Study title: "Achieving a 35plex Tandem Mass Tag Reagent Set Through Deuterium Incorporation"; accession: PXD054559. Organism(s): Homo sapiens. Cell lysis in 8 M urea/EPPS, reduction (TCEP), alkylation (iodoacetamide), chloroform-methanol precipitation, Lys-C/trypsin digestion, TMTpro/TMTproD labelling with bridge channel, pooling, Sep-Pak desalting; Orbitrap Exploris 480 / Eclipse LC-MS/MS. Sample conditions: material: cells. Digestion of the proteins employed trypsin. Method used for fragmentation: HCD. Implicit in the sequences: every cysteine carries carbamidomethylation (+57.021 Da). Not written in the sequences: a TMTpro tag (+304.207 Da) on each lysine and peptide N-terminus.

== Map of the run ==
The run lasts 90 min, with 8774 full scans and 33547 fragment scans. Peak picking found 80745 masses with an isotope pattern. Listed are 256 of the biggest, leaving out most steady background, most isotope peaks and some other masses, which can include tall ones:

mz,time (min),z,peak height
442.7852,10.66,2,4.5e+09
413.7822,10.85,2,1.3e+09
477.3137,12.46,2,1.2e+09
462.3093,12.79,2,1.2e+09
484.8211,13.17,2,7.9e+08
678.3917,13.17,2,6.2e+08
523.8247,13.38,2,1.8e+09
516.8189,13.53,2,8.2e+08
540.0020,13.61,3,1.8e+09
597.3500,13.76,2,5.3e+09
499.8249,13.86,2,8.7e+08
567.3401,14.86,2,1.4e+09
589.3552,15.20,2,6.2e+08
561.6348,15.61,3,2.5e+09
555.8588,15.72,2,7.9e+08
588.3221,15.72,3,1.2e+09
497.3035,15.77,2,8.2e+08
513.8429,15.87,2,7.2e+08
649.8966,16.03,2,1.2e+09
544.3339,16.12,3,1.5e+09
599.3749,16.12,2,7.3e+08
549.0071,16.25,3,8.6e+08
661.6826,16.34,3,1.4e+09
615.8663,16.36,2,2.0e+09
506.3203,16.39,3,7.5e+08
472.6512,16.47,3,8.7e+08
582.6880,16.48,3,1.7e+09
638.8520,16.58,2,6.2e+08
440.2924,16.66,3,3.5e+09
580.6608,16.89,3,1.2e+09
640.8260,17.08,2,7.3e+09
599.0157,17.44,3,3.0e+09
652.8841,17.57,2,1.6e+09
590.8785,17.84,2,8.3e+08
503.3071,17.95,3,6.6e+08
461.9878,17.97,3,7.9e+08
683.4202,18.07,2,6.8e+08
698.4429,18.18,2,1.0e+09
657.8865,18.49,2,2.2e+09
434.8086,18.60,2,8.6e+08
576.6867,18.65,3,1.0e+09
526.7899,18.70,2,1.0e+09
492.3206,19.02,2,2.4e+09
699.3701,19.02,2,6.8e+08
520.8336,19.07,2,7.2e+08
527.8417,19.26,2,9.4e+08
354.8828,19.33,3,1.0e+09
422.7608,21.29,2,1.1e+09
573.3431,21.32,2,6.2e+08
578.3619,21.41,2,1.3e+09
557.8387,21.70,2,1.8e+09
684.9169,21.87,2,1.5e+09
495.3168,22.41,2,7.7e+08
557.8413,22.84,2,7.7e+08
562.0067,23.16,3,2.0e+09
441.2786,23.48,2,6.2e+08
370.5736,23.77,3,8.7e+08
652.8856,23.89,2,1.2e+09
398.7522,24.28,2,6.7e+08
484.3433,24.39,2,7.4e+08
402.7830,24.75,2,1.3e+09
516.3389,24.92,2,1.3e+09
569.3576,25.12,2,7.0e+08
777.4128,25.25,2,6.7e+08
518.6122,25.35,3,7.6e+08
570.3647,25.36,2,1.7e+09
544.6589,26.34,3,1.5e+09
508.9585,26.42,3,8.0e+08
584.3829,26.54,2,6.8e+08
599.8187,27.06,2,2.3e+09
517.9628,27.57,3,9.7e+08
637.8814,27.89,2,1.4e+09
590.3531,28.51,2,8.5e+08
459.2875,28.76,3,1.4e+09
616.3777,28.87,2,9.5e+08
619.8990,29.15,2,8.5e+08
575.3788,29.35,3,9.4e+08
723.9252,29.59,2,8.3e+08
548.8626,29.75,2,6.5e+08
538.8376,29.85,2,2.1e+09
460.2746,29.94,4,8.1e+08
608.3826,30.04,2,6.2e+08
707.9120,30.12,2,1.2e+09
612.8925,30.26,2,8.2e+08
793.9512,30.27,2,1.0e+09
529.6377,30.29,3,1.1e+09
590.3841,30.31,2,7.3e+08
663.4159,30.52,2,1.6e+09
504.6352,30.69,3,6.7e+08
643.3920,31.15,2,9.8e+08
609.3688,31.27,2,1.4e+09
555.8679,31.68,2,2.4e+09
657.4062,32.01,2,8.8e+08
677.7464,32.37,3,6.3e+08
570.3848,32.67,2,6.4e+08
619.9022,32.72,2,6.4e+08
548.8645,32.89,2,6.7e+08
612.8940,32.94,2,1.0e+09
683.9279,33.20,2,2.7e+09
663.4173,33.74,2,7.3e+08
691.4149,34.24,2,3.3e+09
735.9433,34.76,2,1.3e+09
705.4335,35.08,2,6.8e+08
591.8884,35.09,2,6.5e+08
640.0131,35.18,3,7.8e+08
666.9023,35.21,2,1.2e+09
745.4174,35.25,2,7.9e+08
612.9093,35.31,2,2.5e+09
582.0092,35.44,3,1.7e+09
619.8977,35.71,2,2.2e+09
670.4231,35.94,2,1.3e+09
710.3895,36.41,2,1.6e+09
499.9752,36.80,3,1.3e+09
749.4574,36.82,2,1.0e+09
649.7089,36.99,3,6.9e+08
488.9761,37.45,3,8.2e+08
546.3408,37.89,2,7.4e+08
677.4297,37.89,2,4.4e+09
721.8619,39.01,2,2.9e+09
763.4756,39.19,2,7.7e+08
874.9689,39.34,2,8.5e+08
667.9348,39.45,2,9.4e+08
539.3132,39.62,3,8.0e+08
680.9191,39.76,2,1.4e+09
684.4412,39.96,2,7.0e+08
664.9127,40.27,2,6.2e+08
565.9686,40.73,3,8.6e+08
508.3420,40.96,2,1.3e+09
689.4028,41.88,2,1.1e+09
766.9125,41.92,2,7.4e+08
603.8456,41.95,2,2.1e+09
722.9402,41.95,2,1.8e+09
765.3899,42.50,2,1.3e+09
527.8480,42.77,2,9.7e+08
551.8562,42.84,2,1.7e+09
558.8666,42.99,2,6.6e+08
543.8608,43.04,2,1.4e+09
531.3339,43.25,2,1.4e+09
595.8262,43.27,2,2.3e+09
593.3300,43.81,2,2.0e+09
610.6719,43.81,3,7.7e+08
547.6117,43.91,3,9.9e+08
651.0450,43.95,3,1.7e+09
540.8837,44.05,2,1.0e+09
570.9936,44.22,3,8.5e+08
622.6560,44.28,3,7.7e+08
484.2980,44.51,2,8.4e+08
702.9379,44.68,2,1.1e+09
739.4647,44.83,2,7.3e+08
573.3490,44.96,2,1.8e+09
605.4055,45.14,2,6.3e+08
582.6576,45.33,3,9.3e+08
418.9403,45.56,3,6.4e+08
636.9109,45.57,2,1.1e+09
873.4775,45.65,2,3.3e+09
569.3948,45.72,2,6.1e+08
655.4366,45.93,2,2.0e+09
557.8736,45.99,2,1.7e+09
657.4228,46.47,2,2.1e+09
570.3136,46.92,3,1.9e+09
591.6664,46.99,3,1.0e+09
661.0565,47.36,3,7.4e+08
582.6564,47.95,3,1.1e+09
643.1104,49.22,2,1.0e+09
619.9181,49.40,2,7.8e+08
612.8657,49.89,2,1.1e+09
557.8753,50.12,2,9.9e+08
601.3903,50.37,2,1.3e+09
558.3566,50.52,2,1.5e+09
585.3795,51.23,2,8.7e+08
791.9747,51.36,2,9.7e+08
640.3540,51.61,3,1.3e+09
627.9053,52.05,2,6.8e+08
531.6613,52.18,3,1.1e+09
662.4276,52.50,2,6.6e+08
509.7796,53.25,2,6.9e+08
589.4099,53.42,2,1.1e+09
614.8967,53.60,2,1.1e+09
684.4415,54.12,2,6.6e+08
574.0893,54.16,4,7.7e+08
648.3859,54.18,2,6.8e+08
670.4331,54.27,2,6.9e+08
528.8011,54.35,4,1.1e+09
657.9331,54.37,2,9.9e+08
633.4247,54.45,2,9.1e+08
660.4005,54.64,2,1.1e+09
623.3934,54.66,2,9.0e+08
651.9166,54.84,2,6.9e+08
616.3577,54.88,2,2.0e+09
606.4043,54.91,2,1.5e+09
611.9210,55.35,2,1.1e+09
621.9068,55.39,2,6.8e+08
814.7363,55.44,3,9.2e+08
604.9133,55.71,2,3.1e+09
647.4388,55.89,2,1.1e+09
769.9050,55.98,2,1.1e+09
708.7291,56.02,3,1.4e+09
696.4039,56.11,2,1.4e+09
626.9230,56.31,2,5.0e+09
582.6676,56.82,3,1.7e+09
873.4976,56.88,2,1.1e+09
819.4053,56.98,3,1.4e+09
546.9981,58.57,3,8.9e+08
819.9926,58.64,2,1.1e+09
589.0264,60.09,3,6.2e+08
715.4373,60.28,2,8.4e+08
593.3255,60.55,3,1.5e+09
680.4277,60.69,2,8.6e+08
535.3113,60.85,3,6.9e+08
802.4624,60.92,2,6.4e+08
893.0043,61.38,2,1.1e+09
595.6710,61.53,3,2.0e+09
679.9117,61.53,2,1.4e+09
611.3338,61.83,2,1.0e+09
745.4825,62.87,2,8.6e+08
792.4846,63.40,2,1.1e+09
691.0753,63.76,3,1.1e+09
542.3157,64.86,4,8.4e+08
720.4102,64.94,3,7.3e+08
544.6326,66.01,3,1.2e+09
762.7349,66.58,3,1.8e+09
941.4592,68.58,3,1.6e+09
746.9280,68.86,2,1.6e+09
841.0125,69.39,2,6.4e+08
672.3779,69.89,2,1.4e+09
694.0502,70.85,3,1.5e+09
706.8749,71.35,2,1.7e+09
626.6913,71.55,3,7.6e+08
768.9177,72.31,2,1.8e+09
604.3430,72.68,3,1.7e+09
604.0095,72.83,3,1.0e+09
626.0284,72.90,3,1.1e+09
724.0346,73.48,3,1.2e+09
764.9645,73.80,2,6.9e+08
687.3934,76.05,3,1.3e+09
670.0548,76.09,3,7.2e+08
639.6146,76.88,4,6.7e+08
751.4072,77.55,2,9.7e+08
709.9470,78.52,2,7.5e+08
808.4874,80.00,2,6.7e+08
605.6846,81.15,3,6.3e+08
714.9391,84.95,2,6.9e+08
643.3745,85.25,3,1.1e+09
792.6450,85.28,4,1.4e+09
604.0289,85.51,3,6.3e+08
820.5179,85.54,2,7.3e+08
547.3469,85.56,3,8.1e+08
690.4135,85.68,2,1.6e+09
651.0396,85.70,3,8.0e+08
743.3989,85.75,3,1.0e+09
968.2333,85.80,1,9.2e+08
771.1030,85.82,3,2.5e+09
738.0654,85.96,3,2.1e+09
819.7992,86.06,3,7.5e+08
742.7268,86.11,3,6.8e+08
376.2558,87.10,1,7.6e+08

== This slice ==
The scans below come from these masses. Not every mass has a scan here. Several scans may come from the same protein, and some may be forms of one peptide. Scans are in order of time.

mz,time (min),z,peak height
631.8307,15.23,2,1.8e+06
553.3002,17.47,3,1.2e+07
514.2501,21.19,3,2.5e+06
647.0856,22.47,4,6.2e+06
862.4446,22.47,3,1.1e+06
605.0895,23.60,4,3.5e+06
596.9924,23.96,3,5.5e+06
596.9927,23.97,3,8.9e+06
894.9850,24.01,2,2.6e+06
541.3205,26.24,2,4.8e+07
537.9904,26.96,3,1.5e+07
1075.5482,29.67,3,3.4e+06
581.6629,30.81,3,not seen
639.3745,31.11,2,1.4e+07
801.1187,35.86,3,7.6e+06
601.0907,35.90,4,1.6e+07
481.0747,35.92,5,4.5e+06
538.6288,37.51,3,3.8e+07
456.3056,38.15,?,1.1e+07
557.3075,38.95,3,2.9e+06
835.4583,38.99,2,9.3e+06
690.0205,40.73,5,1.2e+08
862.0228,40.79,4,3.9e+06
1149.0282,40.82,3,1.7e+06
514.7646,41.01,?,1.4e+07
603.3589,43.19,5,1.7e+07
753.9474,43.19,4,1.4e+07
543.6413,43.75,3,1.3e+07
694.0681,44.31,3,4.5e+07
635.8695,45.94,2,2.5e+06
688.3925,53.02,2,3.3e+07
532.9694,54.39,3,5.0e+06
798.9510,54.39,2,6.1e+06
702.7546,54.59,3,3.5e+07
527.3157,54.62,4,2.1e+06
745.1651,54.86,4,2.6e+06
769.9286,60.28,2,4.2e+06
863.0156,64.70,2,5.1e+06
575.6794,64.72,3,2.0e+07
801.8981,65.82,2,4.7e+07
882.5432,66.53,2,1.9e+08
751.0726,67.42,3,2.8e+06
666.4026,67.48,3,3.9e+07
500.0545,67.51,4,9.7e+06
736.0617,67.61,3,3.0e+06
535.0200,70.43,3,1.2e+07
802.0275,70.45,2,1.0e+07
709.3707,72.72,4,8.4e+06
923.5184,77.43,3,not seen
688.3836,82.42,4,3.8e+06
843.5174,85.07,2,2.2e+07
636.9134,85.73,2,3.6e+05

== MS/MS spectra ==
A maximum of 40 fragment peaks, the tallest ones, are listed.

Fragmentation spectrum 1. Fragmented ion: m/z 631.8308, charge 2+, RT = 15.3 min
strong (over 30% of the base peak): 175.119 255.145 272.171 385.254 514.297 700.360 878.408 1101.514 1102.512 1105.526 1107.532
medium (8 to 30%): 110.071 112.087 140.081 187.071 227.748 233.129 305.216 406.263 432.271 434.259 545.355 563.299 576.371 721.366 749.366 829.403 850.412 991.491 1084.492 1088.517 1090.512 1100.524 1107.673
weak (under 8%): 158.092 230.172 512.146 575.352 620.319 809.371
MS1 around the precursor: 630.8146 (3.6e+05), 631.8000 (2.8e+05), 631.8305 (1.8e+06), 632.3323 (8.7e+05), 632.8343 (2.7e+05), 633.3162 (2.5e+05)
Ion assignments:
175.12 y1
272.17 y2
385.25 y3
514.30 y4
700.36 y6
829.40 y7
434.26 b1
563.30 b2
620.32 b3
749.37 b4
878.41 b5
991.49 b6
158.09 y1-NH3
255.15 y2-NH3
406.26 a1
721.37 a4
850.41 a5
187.07 int EG
112.09 Imm-R-NH3
305.22 cleaved tag
Leading candidate: EEGEEIPR
How sure: 99%

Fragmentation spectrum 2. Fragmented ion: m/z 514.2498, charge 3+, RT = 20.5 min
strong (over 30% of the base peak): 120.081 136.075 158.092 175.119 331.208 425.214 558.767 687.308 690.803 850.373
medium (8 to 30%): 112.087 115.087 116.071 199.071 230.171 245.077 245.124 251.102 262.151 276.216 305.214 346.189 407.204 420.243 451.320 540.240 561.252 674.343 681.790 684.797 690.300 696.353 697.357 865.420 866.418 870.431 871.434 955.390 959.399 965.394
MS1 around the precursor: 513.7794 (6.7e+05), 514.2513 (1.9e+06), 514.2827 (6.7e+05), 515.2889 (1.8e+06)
Ion assignments:
175.12 y1
262.15 y2
425.21 y3
540.24 y4
687.31 y5
850.37 y6
965.39 y7
561.25 y8 2+
420.24 b1
346.19 b3 2+
558.77 b6 2+
158.09 y1-NH3
245.12 y2-NH3
407.20 y3-H2O
674.34 b3-NH3
251.10 int YS
112.09 Imm-R-NH3
120.08 Imm-F
136.08 Imm-Y
305.21 cleaved tag
Leading candidate: DRDYFDYSR
How sure: 99%

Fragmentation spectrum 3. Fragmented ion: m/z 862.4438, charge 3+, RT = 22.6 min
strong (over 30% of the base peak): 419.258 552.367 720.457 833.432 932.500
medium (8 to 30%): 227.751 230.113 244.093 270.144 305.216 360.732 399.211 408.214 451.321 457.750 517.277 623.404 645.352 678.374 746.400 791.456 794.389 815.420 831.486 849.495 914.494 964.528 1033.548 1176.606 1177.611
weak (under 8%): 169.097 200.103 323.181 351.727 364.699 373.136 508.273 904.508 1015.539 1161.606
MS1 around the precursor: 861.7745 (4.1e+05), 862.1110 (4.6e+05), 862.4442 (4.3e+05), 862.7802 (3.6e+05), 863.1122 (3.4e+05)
Ion assignments:
451.32 y1
552.37 y2
623.40 y3
720.46 y4
360.73 y4 2+
849.50 y5
964.53 y6
419.26 b1
645.35 b3
746.40 b4
833.43 b5
932.50 b6
1033.55 b7
1161.61 b8
351.73 y4-H2O 2+
831.49 y5-H2O
815.42 b5-H2O
914.49 b6-H2O
1015.54 b7-H2O
904.51 a6
169.10 int PA
200.10 int AQ
230.11 int TQ
244.09 int QD
270.14 int PAT
373.14 int QDE
305.22 cleaved tag
Leading candidate: NPETSVTQSSSAQDEPATK
How sure: 99%

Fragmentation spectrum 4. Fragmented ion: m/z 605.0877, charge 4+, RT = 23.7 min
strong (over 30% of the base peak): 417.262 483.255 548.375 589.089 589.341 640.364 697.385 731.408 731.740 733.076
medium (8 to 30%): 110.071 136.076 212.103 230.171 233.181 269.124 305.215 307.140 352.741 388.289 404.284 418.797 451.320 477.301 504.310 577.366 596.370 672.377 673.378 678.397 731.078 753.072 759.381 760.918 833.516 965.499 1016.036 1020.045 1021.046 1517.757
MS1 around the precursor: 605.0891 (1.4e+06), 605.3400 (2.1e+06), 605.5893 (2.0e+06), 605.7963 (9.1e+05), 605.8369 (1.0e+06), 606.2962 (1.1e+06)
Ion assignments:
451.32 y1
548.38 y2
352.74 y3 2+
833.52 y4
417.26 y4 2+
404.28 b1
418.80 b2 2+
596.37 b5 2+
1517.76 y10-CH4SO
589.09 p-CH4SO 4+
305.22 cleaved tag
589.34 p-CH4SO 4+ 13C
Leading candidate: VKPEEM[Oxidation]MDERPK
How sure: 60%
Next best: VKPEEMM[Oxidation]DERPK, 40%
These differ only in where the modification sits.

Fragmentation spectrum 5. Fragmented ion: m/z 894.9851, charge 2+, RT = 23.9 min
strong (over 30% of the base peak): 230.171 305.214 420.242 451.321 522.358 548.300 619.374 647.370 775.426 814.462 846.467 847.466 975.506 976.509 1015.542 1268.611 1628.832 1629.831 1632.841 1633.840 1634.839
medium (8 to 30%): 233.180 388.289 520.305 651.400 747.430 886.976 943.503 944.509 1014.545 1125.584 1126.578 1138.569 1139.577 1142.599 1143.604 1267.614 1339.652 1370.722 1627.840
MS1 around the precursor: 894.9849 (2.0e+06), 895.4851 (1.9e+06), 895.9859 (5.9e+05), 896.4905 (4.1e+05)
Ion assignments:
451.32 y1
522.36 y2
651.40 y3
814.46 y4
943.50 y5
1014.55 y6
1142.60 y7
420.24 b1
548.30 b2
647.37 b3
775.43 b4
846.47 b5
975.51 b6
1138.57 b7
1267.61 b8
1125.58 y7-NH3
520.31 a2
619.37 a3
747.43 a4
305.21 cleaved tag
976.51 b6 13C
1126.58 y7-NH3 13C
1143.60 y7 13C
Leading candidate: DQVQAEYEAK
How sure: 99%

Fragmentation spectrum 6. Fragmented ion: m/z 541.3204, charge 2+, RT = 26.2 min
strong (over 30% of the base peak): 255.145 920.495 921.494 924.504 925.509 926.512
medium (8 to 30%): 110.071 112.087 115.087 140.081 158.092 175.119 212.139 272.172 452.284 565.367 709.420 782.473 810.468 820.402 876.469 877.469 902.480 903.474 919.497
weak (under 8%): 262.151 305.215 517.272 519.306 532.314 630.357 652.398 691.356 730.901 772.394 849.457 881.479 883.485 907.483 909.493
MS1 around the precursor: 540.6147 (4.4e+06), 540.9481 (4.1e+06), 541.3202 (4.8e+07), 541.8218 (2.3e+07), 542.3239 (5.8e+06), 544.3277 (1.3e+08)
Ion assignments:
175.12 y1
272.17 y2
517.27 y5
630.36 y6
452.28 b1
565.37 b2
652.40 b3
709.42 b4
810.47 b5
158.09 y1-NH3
255.15 y2-NH3
782.47 a5
532.31 p-H2O 2+
112.09 Imm-R-NH3
305.22 cleaved tag
Leading candidate: FISGTPR
How sure: 99%

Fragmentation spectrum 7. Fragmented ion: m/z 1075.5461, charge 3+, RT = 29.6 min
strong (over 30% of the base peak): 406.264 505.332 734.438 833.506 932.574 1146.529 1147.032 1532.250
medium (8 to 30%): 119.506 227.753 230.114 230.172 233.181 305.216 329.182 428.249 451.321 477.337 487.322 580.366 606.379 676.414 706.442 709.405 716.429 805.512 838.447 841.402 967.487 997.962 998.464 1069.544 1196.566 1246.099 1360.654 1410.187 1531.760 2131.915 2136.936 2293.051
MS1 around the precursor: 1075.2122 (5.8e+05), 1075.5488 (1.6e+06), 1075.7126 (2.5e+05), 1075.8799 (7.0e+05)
Ion assignments:
451.32 y1
580.37 y2
709.41 y3
838.45 y4
967.49 y5
841.40 y11 2+
998.46 y14 2+
2293.05 y17
1147.03 y17 2+
1196.57 y18 2+
1246.10 y19 2+
1360.65 y21 2+
1410.19 y22 2+
406.26 b1
505.33 b2
606.38 b3
734.44 b4
833.51 b5
932.57 b6
487.32 b2-H2O
716.43 b4-H2O
477.34 a2
706.44 a4
805.51 a5
1069.54 p-H2O 3+
230.11 int TQ
329.18 int VTQ
428.25 int VTQV
305.22 cleaved tag
Leading candidate: TVTQVVPAEGQEN[Deamidated]GQREEEEEEK
How sure: 80%
Next best: TVTQVVPAEGQENGQ[Deamidated]REEEEEEK, 5%
These differ only in where the modification sits.

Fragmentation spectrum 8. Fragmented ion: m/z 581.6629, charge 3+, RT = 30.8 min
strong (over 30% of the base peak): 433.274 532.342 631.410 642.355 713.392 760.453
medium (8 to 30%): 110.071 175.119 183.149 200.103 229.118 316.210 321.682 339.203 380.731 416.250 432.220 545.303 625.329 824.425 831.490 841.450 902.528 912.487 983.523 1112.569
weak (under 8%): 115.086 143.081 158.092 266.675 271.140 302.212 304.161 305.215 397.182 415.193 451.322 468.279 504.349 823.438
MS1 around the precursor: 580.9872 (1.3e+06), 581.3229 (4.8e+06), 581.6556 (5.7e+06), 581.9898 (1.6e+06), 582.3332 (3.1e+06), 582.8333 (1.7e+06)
Ion assignments:
175.12 y1
304.16 y2
432.22 y3
545.30 y4
642.36 y5
321.68 y5 2+
713.39 y6
841.45 y7
912.49 y8
983.52 y9
1112.57 y10
433.27 b1
532.34 b2
631.41 b3
760.45 b4
831.49 b5
902.53 b6
158.09 y1-NH3
415.19 y3-NH3
625.33 y5-NH3
823.44 y7-H2O
824.43 y7-NH3
504.35 a2
115.09 int AA-CO
143.08 int AA
200.10 int AQ
229.12 int VE
271.14 int AAQ
339.20 int PIQ
305.22 cleaved tag
Leading candidate: QVVEAAQAPIQER
How sure: 99%

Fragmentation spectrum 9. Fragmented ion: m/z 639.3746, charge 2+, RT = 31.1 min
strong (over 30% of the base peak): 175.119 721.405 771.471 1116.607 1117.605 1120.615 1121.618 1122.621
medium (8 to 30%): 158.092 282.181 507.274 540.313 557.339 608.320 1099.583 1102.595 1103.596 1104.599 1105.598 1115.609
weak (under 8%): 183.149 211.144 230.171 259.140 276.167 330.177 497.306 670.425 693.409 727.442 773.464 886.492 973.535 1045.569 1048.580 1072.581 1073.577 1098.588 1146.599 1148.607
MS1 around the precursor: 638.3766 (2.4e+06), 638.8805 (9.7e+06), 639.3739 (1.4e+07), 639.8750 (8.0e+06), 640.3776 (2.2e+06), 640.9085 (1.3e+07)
Ion assignments:
175.12 y1
276.17 y2
557.34 y5
670.43 y6
771.47 y7
886.49 y8
507.27 b2
608.32 b3
721.41 b4
158.09 y1-NH3
259.14 y2-NH3
330.18 y3-NH3
540.31 y5-NH3
693.41 a4
282.18 int PLA
Leading candidate: SDTLPLATR
How sure: 99%

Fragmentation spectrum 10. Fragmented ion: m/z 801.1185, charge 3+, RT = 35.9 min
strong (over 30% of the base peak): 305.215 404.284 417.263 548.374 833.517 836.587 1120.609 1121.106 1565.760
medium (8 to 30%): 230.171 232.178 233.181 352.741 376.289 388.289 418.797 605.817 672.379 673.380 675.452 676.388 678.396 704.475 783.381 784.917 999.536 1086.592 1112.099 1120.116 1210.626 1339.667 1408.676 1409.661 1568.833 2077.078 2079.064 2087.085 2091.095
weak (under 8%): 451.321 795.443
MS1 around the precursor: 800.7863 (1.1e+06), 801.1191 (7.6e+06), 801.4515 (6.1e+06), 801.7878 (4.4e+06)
Ion assignments:
451.32 y1
548.37 y2
704.48 y3
352.74 y3 2+
833.52 y4
417.26 y4 2+
1210.63 y7
605.82 y7 2+
1339.67 y8
1565.76 y10
783.38 y10 2+
999.54 y11 2+
404.28 b1
836.59 b2
418.80 b2 2+
1568.83 b8
784.92 b8 2+
376.29 a1
795.44 p-NH3 3+
305.22 cleaved tag
Leading candidate: VKPEEMMDERPK
How sure: 99%

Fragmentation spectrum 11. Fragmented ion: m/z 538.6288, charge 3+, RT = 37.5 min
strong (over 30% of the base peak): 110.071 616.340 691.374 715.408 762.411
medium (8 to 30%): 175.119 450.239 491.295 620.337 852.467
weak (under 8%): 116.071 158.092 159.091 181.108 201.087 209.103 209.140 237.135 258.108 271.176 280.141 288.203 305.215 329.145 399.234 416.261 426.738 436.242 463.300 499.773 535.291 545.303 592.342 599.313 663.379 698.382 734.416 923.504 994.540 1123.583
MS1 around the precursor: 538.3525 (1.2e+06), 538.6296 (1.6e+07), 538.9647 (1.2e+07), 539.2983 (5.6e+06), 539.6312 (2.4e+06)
Ion assignments:
175.12 y1
852.47 y7
426.74 y7 2+
923.50 y8
1123.58 y10
491.30 b1
691.37 b3
762.41 b4
158.09 y1-NH3
463.30 a1
663.38 a3
734.42 a4
159.09 Imm-W
305.22 cleaved tag
Leading candidate: WAEALREISGR plus a sodium ion in place of a proton (+21.982 Da), site not determined
How sure: 35%

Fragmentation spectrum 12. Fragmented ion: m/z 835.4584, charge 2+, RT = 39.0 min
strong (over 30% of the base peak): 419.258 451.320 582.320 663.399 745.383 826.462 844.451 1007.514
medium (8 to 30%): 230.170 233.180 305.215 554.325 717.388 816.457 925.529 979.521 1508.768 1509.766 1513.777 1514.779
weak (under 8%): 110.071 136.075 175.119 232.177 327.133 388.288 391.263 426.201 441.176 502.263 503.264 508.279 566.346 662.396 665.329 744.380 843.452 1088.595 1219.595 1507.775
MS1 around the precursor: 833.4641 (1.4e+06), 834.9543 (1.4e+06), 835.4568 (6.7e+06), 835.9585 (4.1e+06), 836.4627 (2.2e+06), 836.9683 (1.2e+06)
Ion assignments:
451.32 y1
566.35 y2
663.40 y3
826.46 y4
925.53 y5
1088.60 y6
419.26 b1
582.32 b2
745.38 b3
844.45 b4
1007.51 b5
1219.60 b7
391.26 a1
554.33 a2
717.39 a3
816.46 a4
979.52 a5
327.13 int YY
426.20 int YYV
136.08 Imm-Y
305.22 cleaved tag
Leading candidate: NYYVYPDK
How sure: 99%

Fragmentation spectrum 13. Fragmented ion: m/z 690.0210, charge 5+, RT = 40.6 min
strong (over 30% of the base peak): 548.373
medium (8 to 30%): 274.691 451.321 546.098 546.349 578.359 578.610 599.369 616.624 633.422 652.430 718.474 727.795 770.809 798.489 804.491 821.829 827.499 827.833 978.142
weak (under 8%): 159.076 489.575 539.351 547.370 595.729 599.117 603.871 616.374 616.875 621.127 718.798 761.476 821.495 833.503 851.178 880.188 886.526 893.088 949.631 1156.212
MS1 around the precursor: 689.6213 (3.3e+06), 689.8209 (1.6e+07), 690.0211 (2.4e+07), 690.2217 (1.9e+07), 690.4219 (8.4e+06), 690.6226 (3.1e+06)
Ion assignments:
451.32 y1
548.37 y2
274.69 y2 2+
718.47 y4
893.09 b8 2+
595.73 b8 3+
949.63 b9 2+
633.42 b9 3+
978.14 b10 2+
652.43 b10 3+
727.80 b12 3+
770.81 b13 3+
804.49 b14 3+
833.50 b15 3+
159.08 int SA
Leading candidate: KKPRPPPALGPEETSASAGLPK as its M+1 isotope
How sure: 90%

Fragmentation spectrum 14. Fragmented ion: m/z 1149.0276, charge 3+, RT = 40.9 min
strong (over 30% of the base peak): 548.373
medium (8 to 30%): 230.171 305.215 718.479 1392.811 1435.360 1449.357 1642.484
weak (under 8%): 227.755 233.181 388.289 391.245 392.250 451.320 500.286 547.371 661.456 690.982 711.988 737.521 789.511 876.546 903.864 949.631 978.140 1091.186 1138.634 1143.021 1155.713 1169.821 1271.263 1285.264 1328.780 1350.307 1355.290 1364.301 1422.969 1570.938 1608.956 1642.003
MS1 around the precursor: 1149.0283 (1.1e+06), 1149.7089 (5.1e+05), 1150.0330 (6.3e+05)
Ion assignments:
451.32 y1
548.37 y2
661.46 y3
718.48 y4
789.51 y5
876.55 y6
1138.63 y20 2+
737.52 b1
1169.82 b2
1422.97 b4
711.99 b4 2+
949.63 b9 2+
978.14 b10 2+
1091.19 b12 2+
1155.71 b13 2+
1285.26 b16 2+
1328.78 b17 2+
1364.30 b18 2+
1392.81 b19 2+
1449.36 b20 2+
1355.29 b18-H2O 2+
1143.02 p-H2O 3+
305.22 cleaved tag
Leading candidate: KKPRPPPALGPEETSASAGLPK
How sure: 99%

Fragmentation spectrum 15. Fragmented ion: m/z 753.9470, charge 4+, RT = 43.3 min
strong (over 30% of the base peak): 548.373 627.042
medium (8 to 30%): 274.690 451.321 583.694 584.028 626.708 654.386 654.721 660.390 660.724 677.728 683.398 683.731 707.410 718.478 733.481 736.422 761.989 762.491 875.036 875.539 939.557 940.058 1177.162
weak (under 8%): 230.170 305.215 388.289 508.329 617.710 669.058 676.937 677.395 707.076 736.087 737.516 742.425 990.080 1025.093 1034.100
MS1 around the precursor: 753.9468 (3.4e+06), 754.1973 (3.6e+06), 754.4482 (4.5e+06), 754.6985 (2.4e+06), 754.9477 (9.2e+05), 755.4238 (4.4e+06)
Relative to scan 14, this peptide measures about 432.30 Da lighter. Shared peaks include that scan's b1, y1, y2 and y4. Moved by the same mass, divided by the ion's charge: that scan's b9 2+ to 733.48 (b8 2+ here), b10 2+ to 761.99 (b9 2+ here), b12 2+ to 875.04 (b11 2+ here), b13 2+ to 939.56 (b12 2+ here).
Ion assignments:
451.32 y1
548.37 y2
274.69 y2 2+
718.48 y4
737.52 b1
676.94 b7 2+
733.48 b8 2+
761.99 b9 2+
508.33 b9 3+
875.04 b11 2+
583.69 b11 3+
939.56 b12 2+
626.71 b12 3+
990.08 b13 2+
660.39 b13 3+
1025.09 b14-NH3 2+
305.22 cleaved tag
584.03 b11 3+ 13C
627.04 b12 3+ 13C
660.72 b13 3+ 13C
762.49 b9 2+ 13C
875.54 b11 2+ 13C
940.06 b12 2+ 13C
Leading candidate: KPRPPPALGPEETSASAGLPK
How sure: 99%

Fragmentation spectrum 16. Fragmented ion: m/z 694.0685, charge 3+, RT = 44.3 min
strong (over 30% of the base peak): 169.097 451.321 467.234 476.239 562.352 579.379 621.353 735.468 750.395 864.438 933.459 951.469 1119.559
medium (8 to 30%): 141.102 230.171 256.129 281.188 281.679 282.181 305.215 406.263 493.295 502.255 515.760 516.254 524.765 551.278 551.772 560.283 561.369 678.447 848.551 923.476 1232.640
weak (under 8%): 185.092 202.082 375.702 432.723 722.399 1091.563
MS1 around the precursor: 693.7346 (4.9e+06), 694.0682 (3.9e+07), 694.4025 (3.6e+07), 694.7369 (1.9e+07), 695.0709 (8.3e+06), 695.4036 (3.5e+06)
Ion assignments:
451.32 y1
579.38 y2
678.45 y3
735.47 y4
848.55 y5
406.26 b1
493.30 b2
621.35 b3
750.40 b4
864.44 b5
951.47 b6
1119.56 b8
1232.64 b9
561.37 y2-H2O
562.35 y2-NH3
281.68 y2-NH3 2+
933.46 b6-H2O
722.40 a4
923.48 a6
1091.56 a8
141.10 int PA-CO
169.10 int PA
185.09 int SP
202.08 int NS
256.13 int SPA
282.18 int PAL
305.22 cleaved tag
Leading candidate: TSQENSPALLGVQK
How sure: 99%

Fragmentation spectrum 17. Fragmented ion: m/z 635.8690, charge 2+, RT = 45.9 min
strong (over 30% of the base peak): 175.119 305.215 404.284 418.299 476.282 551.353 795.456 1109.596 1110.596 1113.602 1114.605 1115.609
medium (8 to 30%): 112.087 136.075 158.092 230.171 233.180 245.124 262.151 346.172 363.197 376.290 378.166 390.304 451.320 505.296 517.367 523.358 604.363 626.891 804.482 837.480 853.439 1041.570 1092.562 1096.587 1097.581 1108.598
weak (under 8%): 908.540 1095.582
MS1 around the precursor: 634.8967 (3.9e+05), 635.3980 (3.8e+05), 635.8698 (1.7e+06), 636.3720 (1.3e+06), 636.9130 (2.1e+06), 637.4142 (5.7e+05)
Ion assignments:
175.12 y1
262.15 y2
363.20 y3
476.28 y4
853.44 y7
418.30 b1
517.37 b2
795.46 b4
908.54 b5
158.09 y1-NH3
245.12 y2-NH3
346.17 y3-NH3
390.30 a1
378.17 int VYD
112.09 Imm-R-NH3
136.08 Imm-Y
305.22 cleaved tag
Leading candidate: LVYDITSR
How sure: 99%

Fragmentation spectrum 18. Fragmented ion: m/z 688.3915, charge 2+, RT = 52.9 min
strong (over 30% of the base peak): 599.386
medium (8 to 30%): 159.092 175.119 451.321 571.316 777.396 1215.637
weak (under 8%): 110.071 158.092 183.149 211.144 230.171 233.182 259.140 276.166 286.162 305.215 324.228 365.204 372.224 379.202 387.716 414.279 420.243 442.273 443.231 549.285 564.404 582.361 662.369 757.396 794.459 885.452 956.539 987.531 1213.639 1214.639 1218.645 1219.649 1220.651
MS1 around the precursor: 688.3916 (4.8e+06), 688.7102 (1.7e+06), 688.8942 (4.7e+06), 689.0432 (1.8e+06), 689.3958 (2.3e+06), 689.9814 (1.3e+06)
Ion assignments:
175.12 y1
276.17 y2
599.39 y5
956.54 y8
420.24 b1
549.29 b2
662.37 b3
777.40 b4
987.53 b6
158.09 y1-NH3
259.14 y2-NH3
372.22 y3-NH3
582.36 y5-NH3
183.15 int PL-CO
211.14 int PL
324.23 int PLL
305.22 cleaved tag
Leading candidate: DELDPLLTR
How sure: 99%

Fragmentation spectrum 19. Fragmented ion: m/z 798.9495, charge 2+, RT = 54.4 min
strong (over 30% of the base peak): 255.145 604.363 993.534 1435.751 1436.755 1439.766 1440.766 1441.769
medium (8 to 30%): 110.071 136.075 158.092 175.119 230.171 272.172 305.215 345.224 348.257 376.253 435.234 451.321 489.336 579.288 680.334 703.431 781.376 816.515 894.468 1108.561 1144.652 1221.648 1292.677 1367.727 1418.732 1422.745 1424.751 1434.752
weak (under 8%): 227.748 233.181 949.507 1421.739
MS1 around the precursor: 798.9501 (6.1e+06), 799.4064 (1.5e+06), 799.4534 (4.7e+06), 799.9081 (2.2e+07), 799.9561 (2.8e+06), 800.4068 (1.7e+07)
Ion assignments:
175.12 y1
272.17 y2
435.23 y3
579.29 y5
680.33 y6
894.47 y8
993.53 y9
1108.56 y10
1221.65 y11
376.25 b1
489.34 b2
604.36 b3
703.43 b4
816.52 b5
158.09 y1-NH3
255.15 y2-NH3
1144.65 b9-H2O
348.26 a1
136.08 Imm-Y
305.22 cleaved tag
Leading candidate: AIDVLTTGSYPR
How sure: 99%

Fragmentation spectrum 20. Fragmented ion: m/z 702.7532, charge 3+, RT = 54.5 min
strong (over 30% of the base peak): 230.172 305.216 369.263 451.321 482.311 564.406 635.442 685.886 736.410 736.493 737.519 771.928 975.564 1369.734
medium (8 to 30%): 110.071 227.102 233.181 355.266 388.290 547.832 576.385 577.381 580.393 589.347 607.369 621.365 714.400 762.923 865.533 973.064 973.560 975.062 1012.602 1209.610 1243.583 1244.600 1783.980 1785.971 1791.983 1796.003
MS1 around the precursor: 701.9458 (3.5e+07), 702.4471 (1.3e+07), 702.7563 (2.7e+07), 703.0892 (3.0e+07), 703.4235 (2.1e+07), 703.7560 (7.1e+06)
Ion assignments:
451.32 y1
564.41 y2
635.44 y3
736.49 y4
865.53 y5
1012.60 y6
1369.73 y9
737.52 b1
369.26 b1 2+
482.31 b3 2+
547.83 b4 2+
621.37 b5 2+
685.89 b6 2+
736.41 b7 2+
771.93 b8 2+
762.92 b8-H2O 2+
227.10 int PE
305.22 cleaved tag
Leading candidate: KPEMFETAIK
How sure: 99%

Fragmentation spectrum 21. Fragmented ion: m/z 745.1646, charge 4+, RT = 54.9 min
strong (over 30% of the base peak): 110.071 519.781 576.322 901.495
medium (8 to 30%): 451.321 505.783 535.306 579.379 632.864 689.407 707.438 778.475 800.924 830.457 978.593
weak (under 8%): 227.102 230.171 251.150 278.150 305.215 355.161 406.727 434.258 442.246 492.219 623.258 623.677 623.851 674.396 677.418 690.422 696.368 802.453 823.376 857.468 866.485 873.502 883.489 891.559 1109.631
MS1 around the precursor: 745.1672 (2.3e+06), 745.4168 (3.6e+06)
Ion assignments:
451.32 y1
579.38 y2
707.44 y3
778.48 y4
891.56 y5
978.59 y6
1109.63 y7
623.85 y8 2+
800.92 y11 2+
857.47 y12 2+
434.26 b1
535.31 b2
830.46 b5
901.50 b6
519.78 b7 2+
576.32 b8 2+
632.86 b9 2+
689.41 b10 2+
802.45 b12 2+
866.49 b13 2+
623.68 b14 3+
696.37 b16 3+
883.49 b6-H2O
873.50 a6
227.10 int PE
251.15 int HL
355.16 int PEQ
492.22 int PEQH
623.26 int PEQHM
110.07 Imm-H
305.22 cleaved tag
Leading candidate: ETPPTAHLILPEQHMSLAQQK
How sure: 99%

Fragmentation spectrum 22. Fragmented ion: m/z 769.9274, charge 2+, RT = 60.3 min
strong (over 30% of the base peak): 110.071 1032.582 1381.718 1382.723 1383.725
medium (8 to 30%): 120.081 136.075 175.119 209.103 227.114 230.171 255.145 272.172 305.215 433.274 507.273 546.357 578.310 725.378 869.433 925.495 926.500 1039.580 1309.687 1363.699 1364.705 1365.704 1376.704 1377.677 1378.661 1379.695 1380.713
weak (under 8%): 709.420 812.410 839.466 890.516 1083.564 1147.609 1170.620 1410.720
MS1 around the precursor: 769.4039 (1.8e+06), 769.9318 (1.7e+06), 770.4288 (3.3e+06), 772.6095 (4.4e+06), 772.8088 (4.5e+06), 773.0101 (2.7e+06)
Ion assignments:
175.12 y1
272.17 y2
1032.58 y10
1147.61 y11
507.27 b2
578.31 b3
725.38 b4
812.41 b5
869.43 b6
1083.56 b8
255.15 y2-NH3
120.08 Imm-F
305.22 cleaved tag
Leading candidate: SDAFSGLTALPR
How sure: 99%

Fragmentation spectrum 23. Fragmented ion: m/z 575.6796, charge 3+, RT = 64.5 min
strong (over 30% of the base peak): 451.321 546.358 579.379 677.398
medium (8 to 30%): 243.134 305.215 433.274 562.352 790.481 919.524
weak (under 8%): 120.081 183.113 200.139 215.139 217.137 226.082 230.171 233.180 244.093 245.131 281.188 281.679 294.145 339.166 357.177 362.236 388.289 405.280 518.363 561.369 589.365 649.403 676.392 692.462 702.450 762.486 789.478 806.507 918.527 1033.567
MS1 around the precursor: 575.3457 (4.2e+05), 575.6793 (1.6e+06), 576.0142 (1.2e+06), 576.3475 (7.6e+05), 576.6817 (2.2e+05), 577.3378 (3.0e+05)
Ion assignments:
451.32 y1
579.38 y2
692.46 y3
806.51 y4
362.24 b1
433.27 b2
546.36 b3
677.40 b4
790.48 b5
919.52 b6
1033.57 b7
561.37 y2-H2O
562.35 y2-NH3
281.68 y2-NH3 2+
789.48 y4-NH3
918.53 y5-NH3
405.28 a2
518.36 a3
649.40 a4
762.49 a5
215.14 int LE-CO
217.14 int LM-CO
226.08 int EN-H2O
243.13 int LE
244.09 int EN
245.13 int LM
339.17 int LEN-H2O
357.18 int LEN
305.22 cleaved tag
Leading candidate: GALMLENLQK
How sure: 99%

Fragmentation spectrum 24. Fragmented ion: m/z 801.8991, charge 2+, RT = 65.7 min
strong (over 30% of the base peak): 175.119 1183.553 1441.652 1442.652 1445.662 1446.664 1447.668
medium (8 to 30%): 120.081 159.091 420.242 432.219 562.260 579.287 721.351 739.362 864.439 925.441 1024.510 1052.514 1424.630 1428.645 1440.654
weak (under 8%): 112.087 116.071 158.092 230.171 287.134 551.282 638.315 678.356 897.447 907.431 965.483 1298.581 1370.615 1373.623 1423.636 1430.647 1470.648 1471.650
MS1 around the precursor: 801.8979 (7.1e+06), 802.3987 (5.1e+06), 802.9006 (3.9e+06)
Ion assignments:
175.12 y1
432.22 y4
579.29 y5
678.36 y6
864.44 y7
965.48 y8
1052.51 y9
1183.55 y10
420.24 b1
551.28 b2
638.32 b3
739.36 b4
925.44 b5
1024.51 b6
158.09 y1-NH3
287.13 y2-NH3
562.26 y5-NH3
721.35 b4-H2O
907.43 b5-H2O
897.45 a5
112.09 Imm-R-NH3
120.08 Imm-F
159.09 Imm-W
Leading candidate: DMSTWVFGAER
How sure: 99%

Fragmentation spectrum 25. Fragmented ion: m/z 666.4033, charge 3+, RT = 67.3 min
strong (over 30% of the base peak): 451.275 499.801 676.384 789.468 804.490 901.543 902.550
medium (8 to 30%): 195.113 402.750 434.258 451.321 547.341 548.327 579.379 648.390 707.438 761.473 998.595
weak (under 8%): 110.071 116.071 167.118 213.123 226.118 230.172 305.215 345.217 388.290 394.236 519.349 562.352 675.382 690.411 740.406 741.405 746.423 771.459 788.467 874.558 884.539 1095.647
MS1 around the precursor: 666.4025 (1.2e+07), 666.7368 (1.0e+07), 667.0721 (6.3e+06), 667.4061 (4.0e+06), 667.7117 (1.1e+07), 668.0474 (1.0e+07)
Ion assignments:
451.32 y1
579.38 y2
707.44 y3
804.49 y4
402.75 y4 2+
901.54 y5
451.28 y5 2+
998.60 y6
499.80 y6 2+
1095.65 y7
548.33 y7 2+
434.26 b1
547.34 b2
676.38 b3
789.47 b4
902.55 b5
562.35 y2-NH3
690.41 y3-NH3
394.24 y4-NH3 2+
771.46 b4-H2O
884.54 b5-H2O
519.35 a2
648.39 a3
761.47 a4
874.56 a5
167.12 int PP-CO
195.11 int PP
226.12 int PQ
305.22 cleaved tag
Leading candidate: ELELLPPPPQQK
How sure: 99%

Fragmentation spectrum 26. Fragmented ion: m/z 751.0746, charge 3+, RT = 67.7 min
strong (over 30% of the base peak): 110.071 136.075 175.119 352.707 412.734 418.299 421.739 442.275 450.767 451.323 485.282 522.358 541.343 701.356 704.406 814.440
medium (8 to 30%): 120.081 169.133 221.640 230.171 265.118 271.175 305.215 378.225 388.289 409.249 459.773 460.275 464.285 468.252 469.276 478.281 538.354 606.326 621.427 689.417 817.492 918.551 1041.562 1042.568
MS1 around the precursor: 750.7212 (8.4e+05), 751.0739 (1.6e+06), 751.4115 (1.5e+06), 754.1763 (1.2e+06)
Ion assignments:
175.12 y1
485.28 y5
701.36 y7
814.44 y8
1041.56 y10
442.28 b1
221.64 b1 2+
541.34 b2
271.18 b2 2+
704.41 b3
352.71 b3 2+
817.49 b4
409.25 b4 2+
459.77 b5 2+
468.25 y5-NH3
450.77 b5-H2O 2+
265.12 int TY
110.07 Imm-H
136.08 Imm-Y
305.22 cleaved tag
460.28 b5 2+ 13C
1042.57 y10 13C
Leading candidate: HVYLTYENLLSEPVGGR
How sure: 99%

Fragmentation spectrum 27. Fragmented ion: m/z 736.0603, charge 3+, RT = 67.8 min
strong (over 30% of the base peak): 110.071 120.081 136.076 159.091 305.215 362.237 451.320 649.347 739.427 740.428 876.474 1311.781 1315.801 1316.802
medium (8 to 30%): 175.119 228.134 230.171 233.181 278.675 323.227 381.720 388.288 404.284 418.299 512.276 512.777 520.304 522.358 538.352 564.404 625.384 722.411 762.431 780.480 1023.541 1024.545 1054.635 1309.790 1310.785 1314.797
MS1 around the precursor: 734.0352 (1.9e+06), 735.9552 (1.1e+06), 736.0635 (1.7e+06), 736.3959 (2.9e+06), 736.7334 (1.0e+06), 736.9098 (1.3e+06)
Ion assignments:
451.32 y1
538.35 y2
625.38 y3
739.43 y4
520.30 b2
649.35 b3
762.43 b4
876.47 b5
1023.54 b6
228.13 int LN
120.08 Imm-F
305.22 cleaved tag
1024.55 b6 13C
Leading candidate: SQELNFVMDVNSSK
How sure: 99%

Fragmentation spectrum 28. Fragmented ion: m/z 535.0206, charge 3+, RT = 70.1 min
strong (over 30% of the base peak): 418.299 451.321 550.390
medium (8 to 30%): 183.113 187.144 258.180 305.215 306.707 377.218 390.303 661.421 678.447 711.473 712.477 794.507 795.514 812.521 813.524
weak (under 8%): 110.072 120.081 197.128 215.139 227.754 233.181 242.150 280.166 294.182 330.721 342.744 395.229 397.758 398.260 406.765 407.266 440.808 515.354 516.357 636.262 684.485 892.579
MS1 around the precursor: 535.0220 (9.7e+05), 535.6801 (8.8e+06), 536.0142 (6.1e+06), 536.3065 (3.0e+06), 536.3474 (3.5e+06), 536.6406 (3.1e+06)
Ion assignments:
451.32 y1
550.39 y2
678.45 y3
892.58 y5
418.30 b1
515.35 b2
711.47 b4
812.52 b5
661.42 y3-NH3
794.51 b5-H2O
390.30 a1
187.14 int TL-CO
197.13 int PV
215.14 int TL
242.15 int LQ
294.18 int PPV
395.23 int PPVT
305.22 cleaved tag
Leading candidate: LPPVTLQVK
How sure: 99%

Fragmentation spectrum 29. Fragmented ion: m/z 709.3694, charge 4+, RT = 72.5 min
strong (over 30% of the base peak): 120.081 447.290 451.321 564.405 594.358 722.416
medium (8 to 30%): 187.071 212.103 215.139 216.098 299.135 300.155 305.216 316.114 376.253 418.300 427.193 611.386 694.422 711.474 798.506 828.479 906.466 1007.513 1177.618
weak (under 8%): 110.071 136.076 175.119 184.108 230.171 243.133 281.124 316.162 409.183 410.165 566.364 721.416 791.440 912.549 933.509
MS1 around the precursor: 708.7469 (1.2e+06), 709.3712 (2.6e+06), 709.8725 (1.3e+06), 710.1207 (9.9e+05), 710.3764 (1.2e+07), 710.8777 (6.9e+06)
Ion assignments:
451.32 y1
564.41 y2
711.47 y3
798.51 y4
912.55 y5
376.25 b1
447.29 b2
594.36 b3
722.42 b4
933.51 b6
566.36 a3
694.42 a4
184.11 int PN-CO
187.07 int GE
212.10 int PN
216.10 int SQ
281.12 int PNS-H2O
299.14 int PNS
300.16 int IGE
316.11 int GEE
427.19 int QPNS
120.08 Imm-F
305.22 cleaved tag
Leading candidate: AAFQPNSQIGEEMSQNSFIK
How sure: 99%

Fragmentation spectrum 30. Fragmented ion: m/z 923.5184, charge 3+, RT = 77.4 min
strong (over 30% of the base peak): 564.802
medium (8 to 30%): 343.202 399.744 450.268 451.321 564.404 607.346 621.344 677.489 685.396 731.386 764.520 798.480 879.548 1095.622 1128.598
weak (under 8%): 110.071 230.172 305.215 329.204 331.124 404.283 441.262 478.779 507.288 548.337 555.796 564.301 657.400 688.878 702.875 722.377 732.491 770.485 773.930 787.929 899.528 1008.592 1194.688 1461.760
Ion assignments:
451.32 y1
564.40 y2
677.49 y3
764.52 y4
879.55 y5
1008.59 y6
1095.62 y7
1194.69 y8
404.28 b1
548.34 b3
685.40 b4
343.20 b4 2+
798.48 b5
399.74 b5 2+
899.53 b6
450.27 b6 2+
478.78 b7 2+
507.29 b8 2+
1128.60 b9
564.80 b9 2+
621.34 b10 2+
702.88 b11 2+
1461.76 b12
731.39 b12 2+
787.93 b13 2+
441.26 b6-H2O 2+
555.80 b9-H2O 2+
722.38 b12-H2O 2+
657.40 a4
770.49 a5
331.12 int TGGD
110.07 Imm-H
305.22 cleaved tag
Leading candidate: VGSHITGGDIYGIVSEN[Deamidated]SLIK
How sure: 99%

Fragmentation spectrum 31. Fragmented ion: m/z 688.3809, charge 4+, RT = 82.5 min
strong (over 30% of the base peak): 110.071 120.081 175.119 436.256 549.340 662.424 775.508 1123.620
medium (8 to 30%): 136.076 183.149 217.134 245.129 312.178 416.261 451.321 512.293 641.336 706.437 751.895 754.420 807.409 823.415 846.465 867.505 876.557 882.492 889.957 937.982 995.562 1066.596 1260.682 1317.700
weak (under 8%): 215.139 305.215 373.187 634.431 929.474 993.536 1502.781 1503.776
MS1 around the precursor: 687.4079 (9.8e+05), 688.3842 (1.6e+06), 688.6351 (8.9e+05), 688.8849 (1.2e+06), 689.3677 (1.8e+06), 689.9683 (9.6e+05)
Ion assignments:
175.12 y1
312.18 y2
512.29 y4
641.34 y5
754.42 y6
867.51 y7
995.56 y8
1066.60 y9
1123.62 y10
1260.68 y11
1317.70 y12
1502.78 y14
751.90 y14 2+
937.98 y17 2+
436.26 b1
549.34 b2
662.42 b3
775.51 b4
876.56 b5
807.41 y15-NH3 2+
929.47 y17-NH3 2+
634.43 a3
215.14 int LT
217.13 int PF-CO
245.13 int PF
373.19 int PFQ
110.07 Imm-H
120.08 Imm-F
305.22 cleaved tag
1503.78 y14 13C
Leading candidate: MLILTPFQGQGHGAQLLETVHR
How sure: 99%

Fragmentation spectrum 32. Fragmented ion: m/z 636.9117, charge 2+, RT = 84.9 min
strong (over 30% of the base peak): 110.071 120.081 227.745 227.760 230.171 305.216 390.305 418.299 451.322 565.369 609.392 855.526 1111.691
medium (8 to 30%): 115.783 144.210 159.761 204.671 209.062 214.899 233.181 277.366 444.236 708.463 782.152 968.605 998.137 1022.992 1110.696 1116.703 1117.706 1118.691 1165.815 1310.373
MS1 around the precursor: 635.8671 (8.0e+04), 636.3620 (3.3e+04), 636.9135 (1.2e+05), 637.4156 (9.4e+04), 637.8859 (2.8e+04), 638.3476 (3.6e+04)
Ion assignments: nothing assigned
Leading candidate: not identified

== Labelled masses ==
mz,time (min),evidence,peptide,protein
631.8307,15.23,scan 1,EEGEEIPR,ACIN1
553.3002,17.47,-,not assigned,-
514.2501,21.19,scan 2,DRDYFDYSR,CWC22
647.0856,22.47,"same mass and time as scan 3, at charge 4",NPETSVTQSSSAQDEPATK,CWC22
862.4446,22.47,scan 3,NPETSVTQSSSAQDEPATK,CWC22
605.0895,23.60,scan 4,VKPEEM[Oxidation]MDERPK (site uncertain),ACIN1
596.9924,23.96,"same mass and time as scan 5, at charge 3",DQVQAEYEAK,SNX30
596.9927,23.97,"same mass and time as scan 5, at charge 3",DQVQAEYEAK,SNX30
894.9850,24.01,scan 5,DQVQAEYEAK,SNX30
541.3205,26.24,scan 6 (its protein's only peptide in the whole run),FISGTPR,DCAF1 (rests on one peptide)
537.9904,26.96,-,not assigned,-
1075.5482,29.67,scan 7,TVTQVVPAEGQEN[Deamidated]GQREEEEEEK (site uncertain),ACIN1
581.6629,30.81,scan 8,QVVEAAQAPIQER,LAD1
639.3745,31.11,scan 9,SDTLPLATR,PWP2
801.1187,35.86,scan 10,VKPEEMMDERPK,ACIN1
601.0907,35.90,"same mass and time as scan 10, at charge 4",VKPEEMMDERPK,ACIN1
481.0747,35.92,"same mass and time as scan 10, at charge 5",VKPEEMMDERPK,ACIN1
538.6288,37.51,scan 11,WAEALREISGR + a sodium ion in place of a proton (+21.982 Da) (site open) (only a guess),"ATP6V1A, if the peptide is right"
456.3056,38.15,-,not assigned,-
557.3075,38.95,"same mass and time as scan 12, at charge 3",NYYVYPDK,HAT1
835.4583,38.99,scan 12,NYYVYPDK,HAT1
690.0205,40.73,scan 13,KKPRPPPALGPEETSASAGLPK as its M+1 isotope,SET
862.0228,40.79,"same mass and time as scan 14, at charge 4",KKPRPPPALGPEETSASAGLPK,SET
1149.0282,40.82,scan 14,KKPRPPPALGPEETSASAGLPK,SET
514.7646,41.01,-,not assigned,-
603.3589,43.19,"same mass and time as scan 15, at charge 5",KPRPPPALGPEETSASAGLPK,SET
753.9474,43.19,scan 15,KPRPPPALGPEETSASAGLPK,SET
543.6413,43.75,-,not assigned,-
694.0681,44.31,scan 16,TSQENSPALLGVQK,ANKHD1
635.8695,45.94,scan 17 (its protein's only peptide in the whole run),LVYDITSR,RAB4A (or a close relative) (rests on one peptide)
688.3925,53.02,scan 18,DELDPLLTR,CWC22
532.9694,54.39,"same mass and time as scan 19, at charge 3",AIDVLTTGSYPR,MED14
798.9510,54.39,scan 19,AIDVLTTGSYPR,MED14
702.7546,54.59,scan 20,KPEMFETAIK,GTF2I
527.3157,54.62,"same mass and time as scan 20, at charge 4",KPEMFETAIK,GTF2I
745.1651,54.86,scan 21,ETPPTAHLILPEQHMSLAQQK,ANKHD1
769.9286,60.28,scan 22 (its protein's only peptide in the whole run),SDAFSGLTALPR,FIGN (rests on one peptide)
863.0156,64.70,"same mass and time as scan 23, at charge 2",GALMLENLQK,ACIN1
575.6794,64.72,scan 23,GALMLENLQK,ACIN1
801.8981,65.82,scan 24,DMSTWVFGAER,PWP2
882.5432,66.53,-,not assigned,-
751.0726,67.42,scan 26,HVYLTYENLLSEPVGGR,MED14
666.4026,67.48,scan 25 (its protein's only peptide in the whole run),ELELLPPPPQQK,CRNKL1 (rests on one peptide)
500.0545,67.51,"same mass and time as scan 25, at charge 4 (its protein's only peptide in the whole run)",ELELLPPPPQQK,CRNKL1 (rests on one peptide)
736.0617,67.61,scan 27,SQELNFVMDVNSSK,ANKHD1
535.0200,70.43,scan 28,LPPVTLQVK,LAD1
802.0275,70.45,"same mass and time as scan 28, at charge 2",LPPVTLQVK,LAD1
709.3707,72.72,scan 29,AAFQPNSQIGEEMSQNSFIK,ACIN1
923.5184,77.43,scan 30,VGSHITGGDIYGIVSEN[Deamidated]SLIK,ATP6V1A
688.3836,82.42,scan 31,MLILTPFQGQGHGAQLLETVHR,HAT1
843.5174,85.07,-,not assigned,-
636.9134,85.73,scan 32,not assigned,-

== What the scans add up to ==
- Scans 1, 4, 7, 10, 23 and 29: 5 peptides of Apoptotic chromatin condensation inducer in the nucleus (ACIN1, Q9UKV3). These scans cover residues 104-113, 119-138, 306-325 and 920-942 of its 1341 residues.
- Scans 2, 3 and 18: 3 peptides of Pre-mRNA-splicing factor CWC22 homolog (CWC22, Q9HCG8). These scans cover residues 42-50, 98-116 and 120-128 of its 908 residues.
- Scans 8 and 28: 2 peptides of Ladinin-1 (LAD1, O00515). These scans cover residues 100-112 and 336-344 of its 517 residues.
- Scans 9 and 24: 2 peptides of Periodic tryptophan protein 2 homolog (PWP2, Q15269). These scans cover residues 47-55 and 165-175 of its 919 residues.
- Scans 12 and 31: 2 peptides of Histone acetyltransferase type B catalytic subunit (HAT1, O14929). These scans cover residues 226-233 and 241-262 of its 419 residues.
- Scans 13, 14 and 15: 2 peptides of Protein SET (SET, Q01105). These scans cover residues 14-35 of its 290 residues.
- Scans 16, 21 and 27: 3 peptides of Ankyrin repeat and KH domain-containing protein 1 (ANKHD1, Q8IWZ3). These scans cover residues 735-748, 1552-1572 and 1611-1624 of its 2542 residues.
- Scans 19 and 26: 2 peptides of Mediator of RNA polymerase II transcription subunit 14 (MED14, O60244). These scans cover residues 157-168 and 744-760 of its 1454 residues.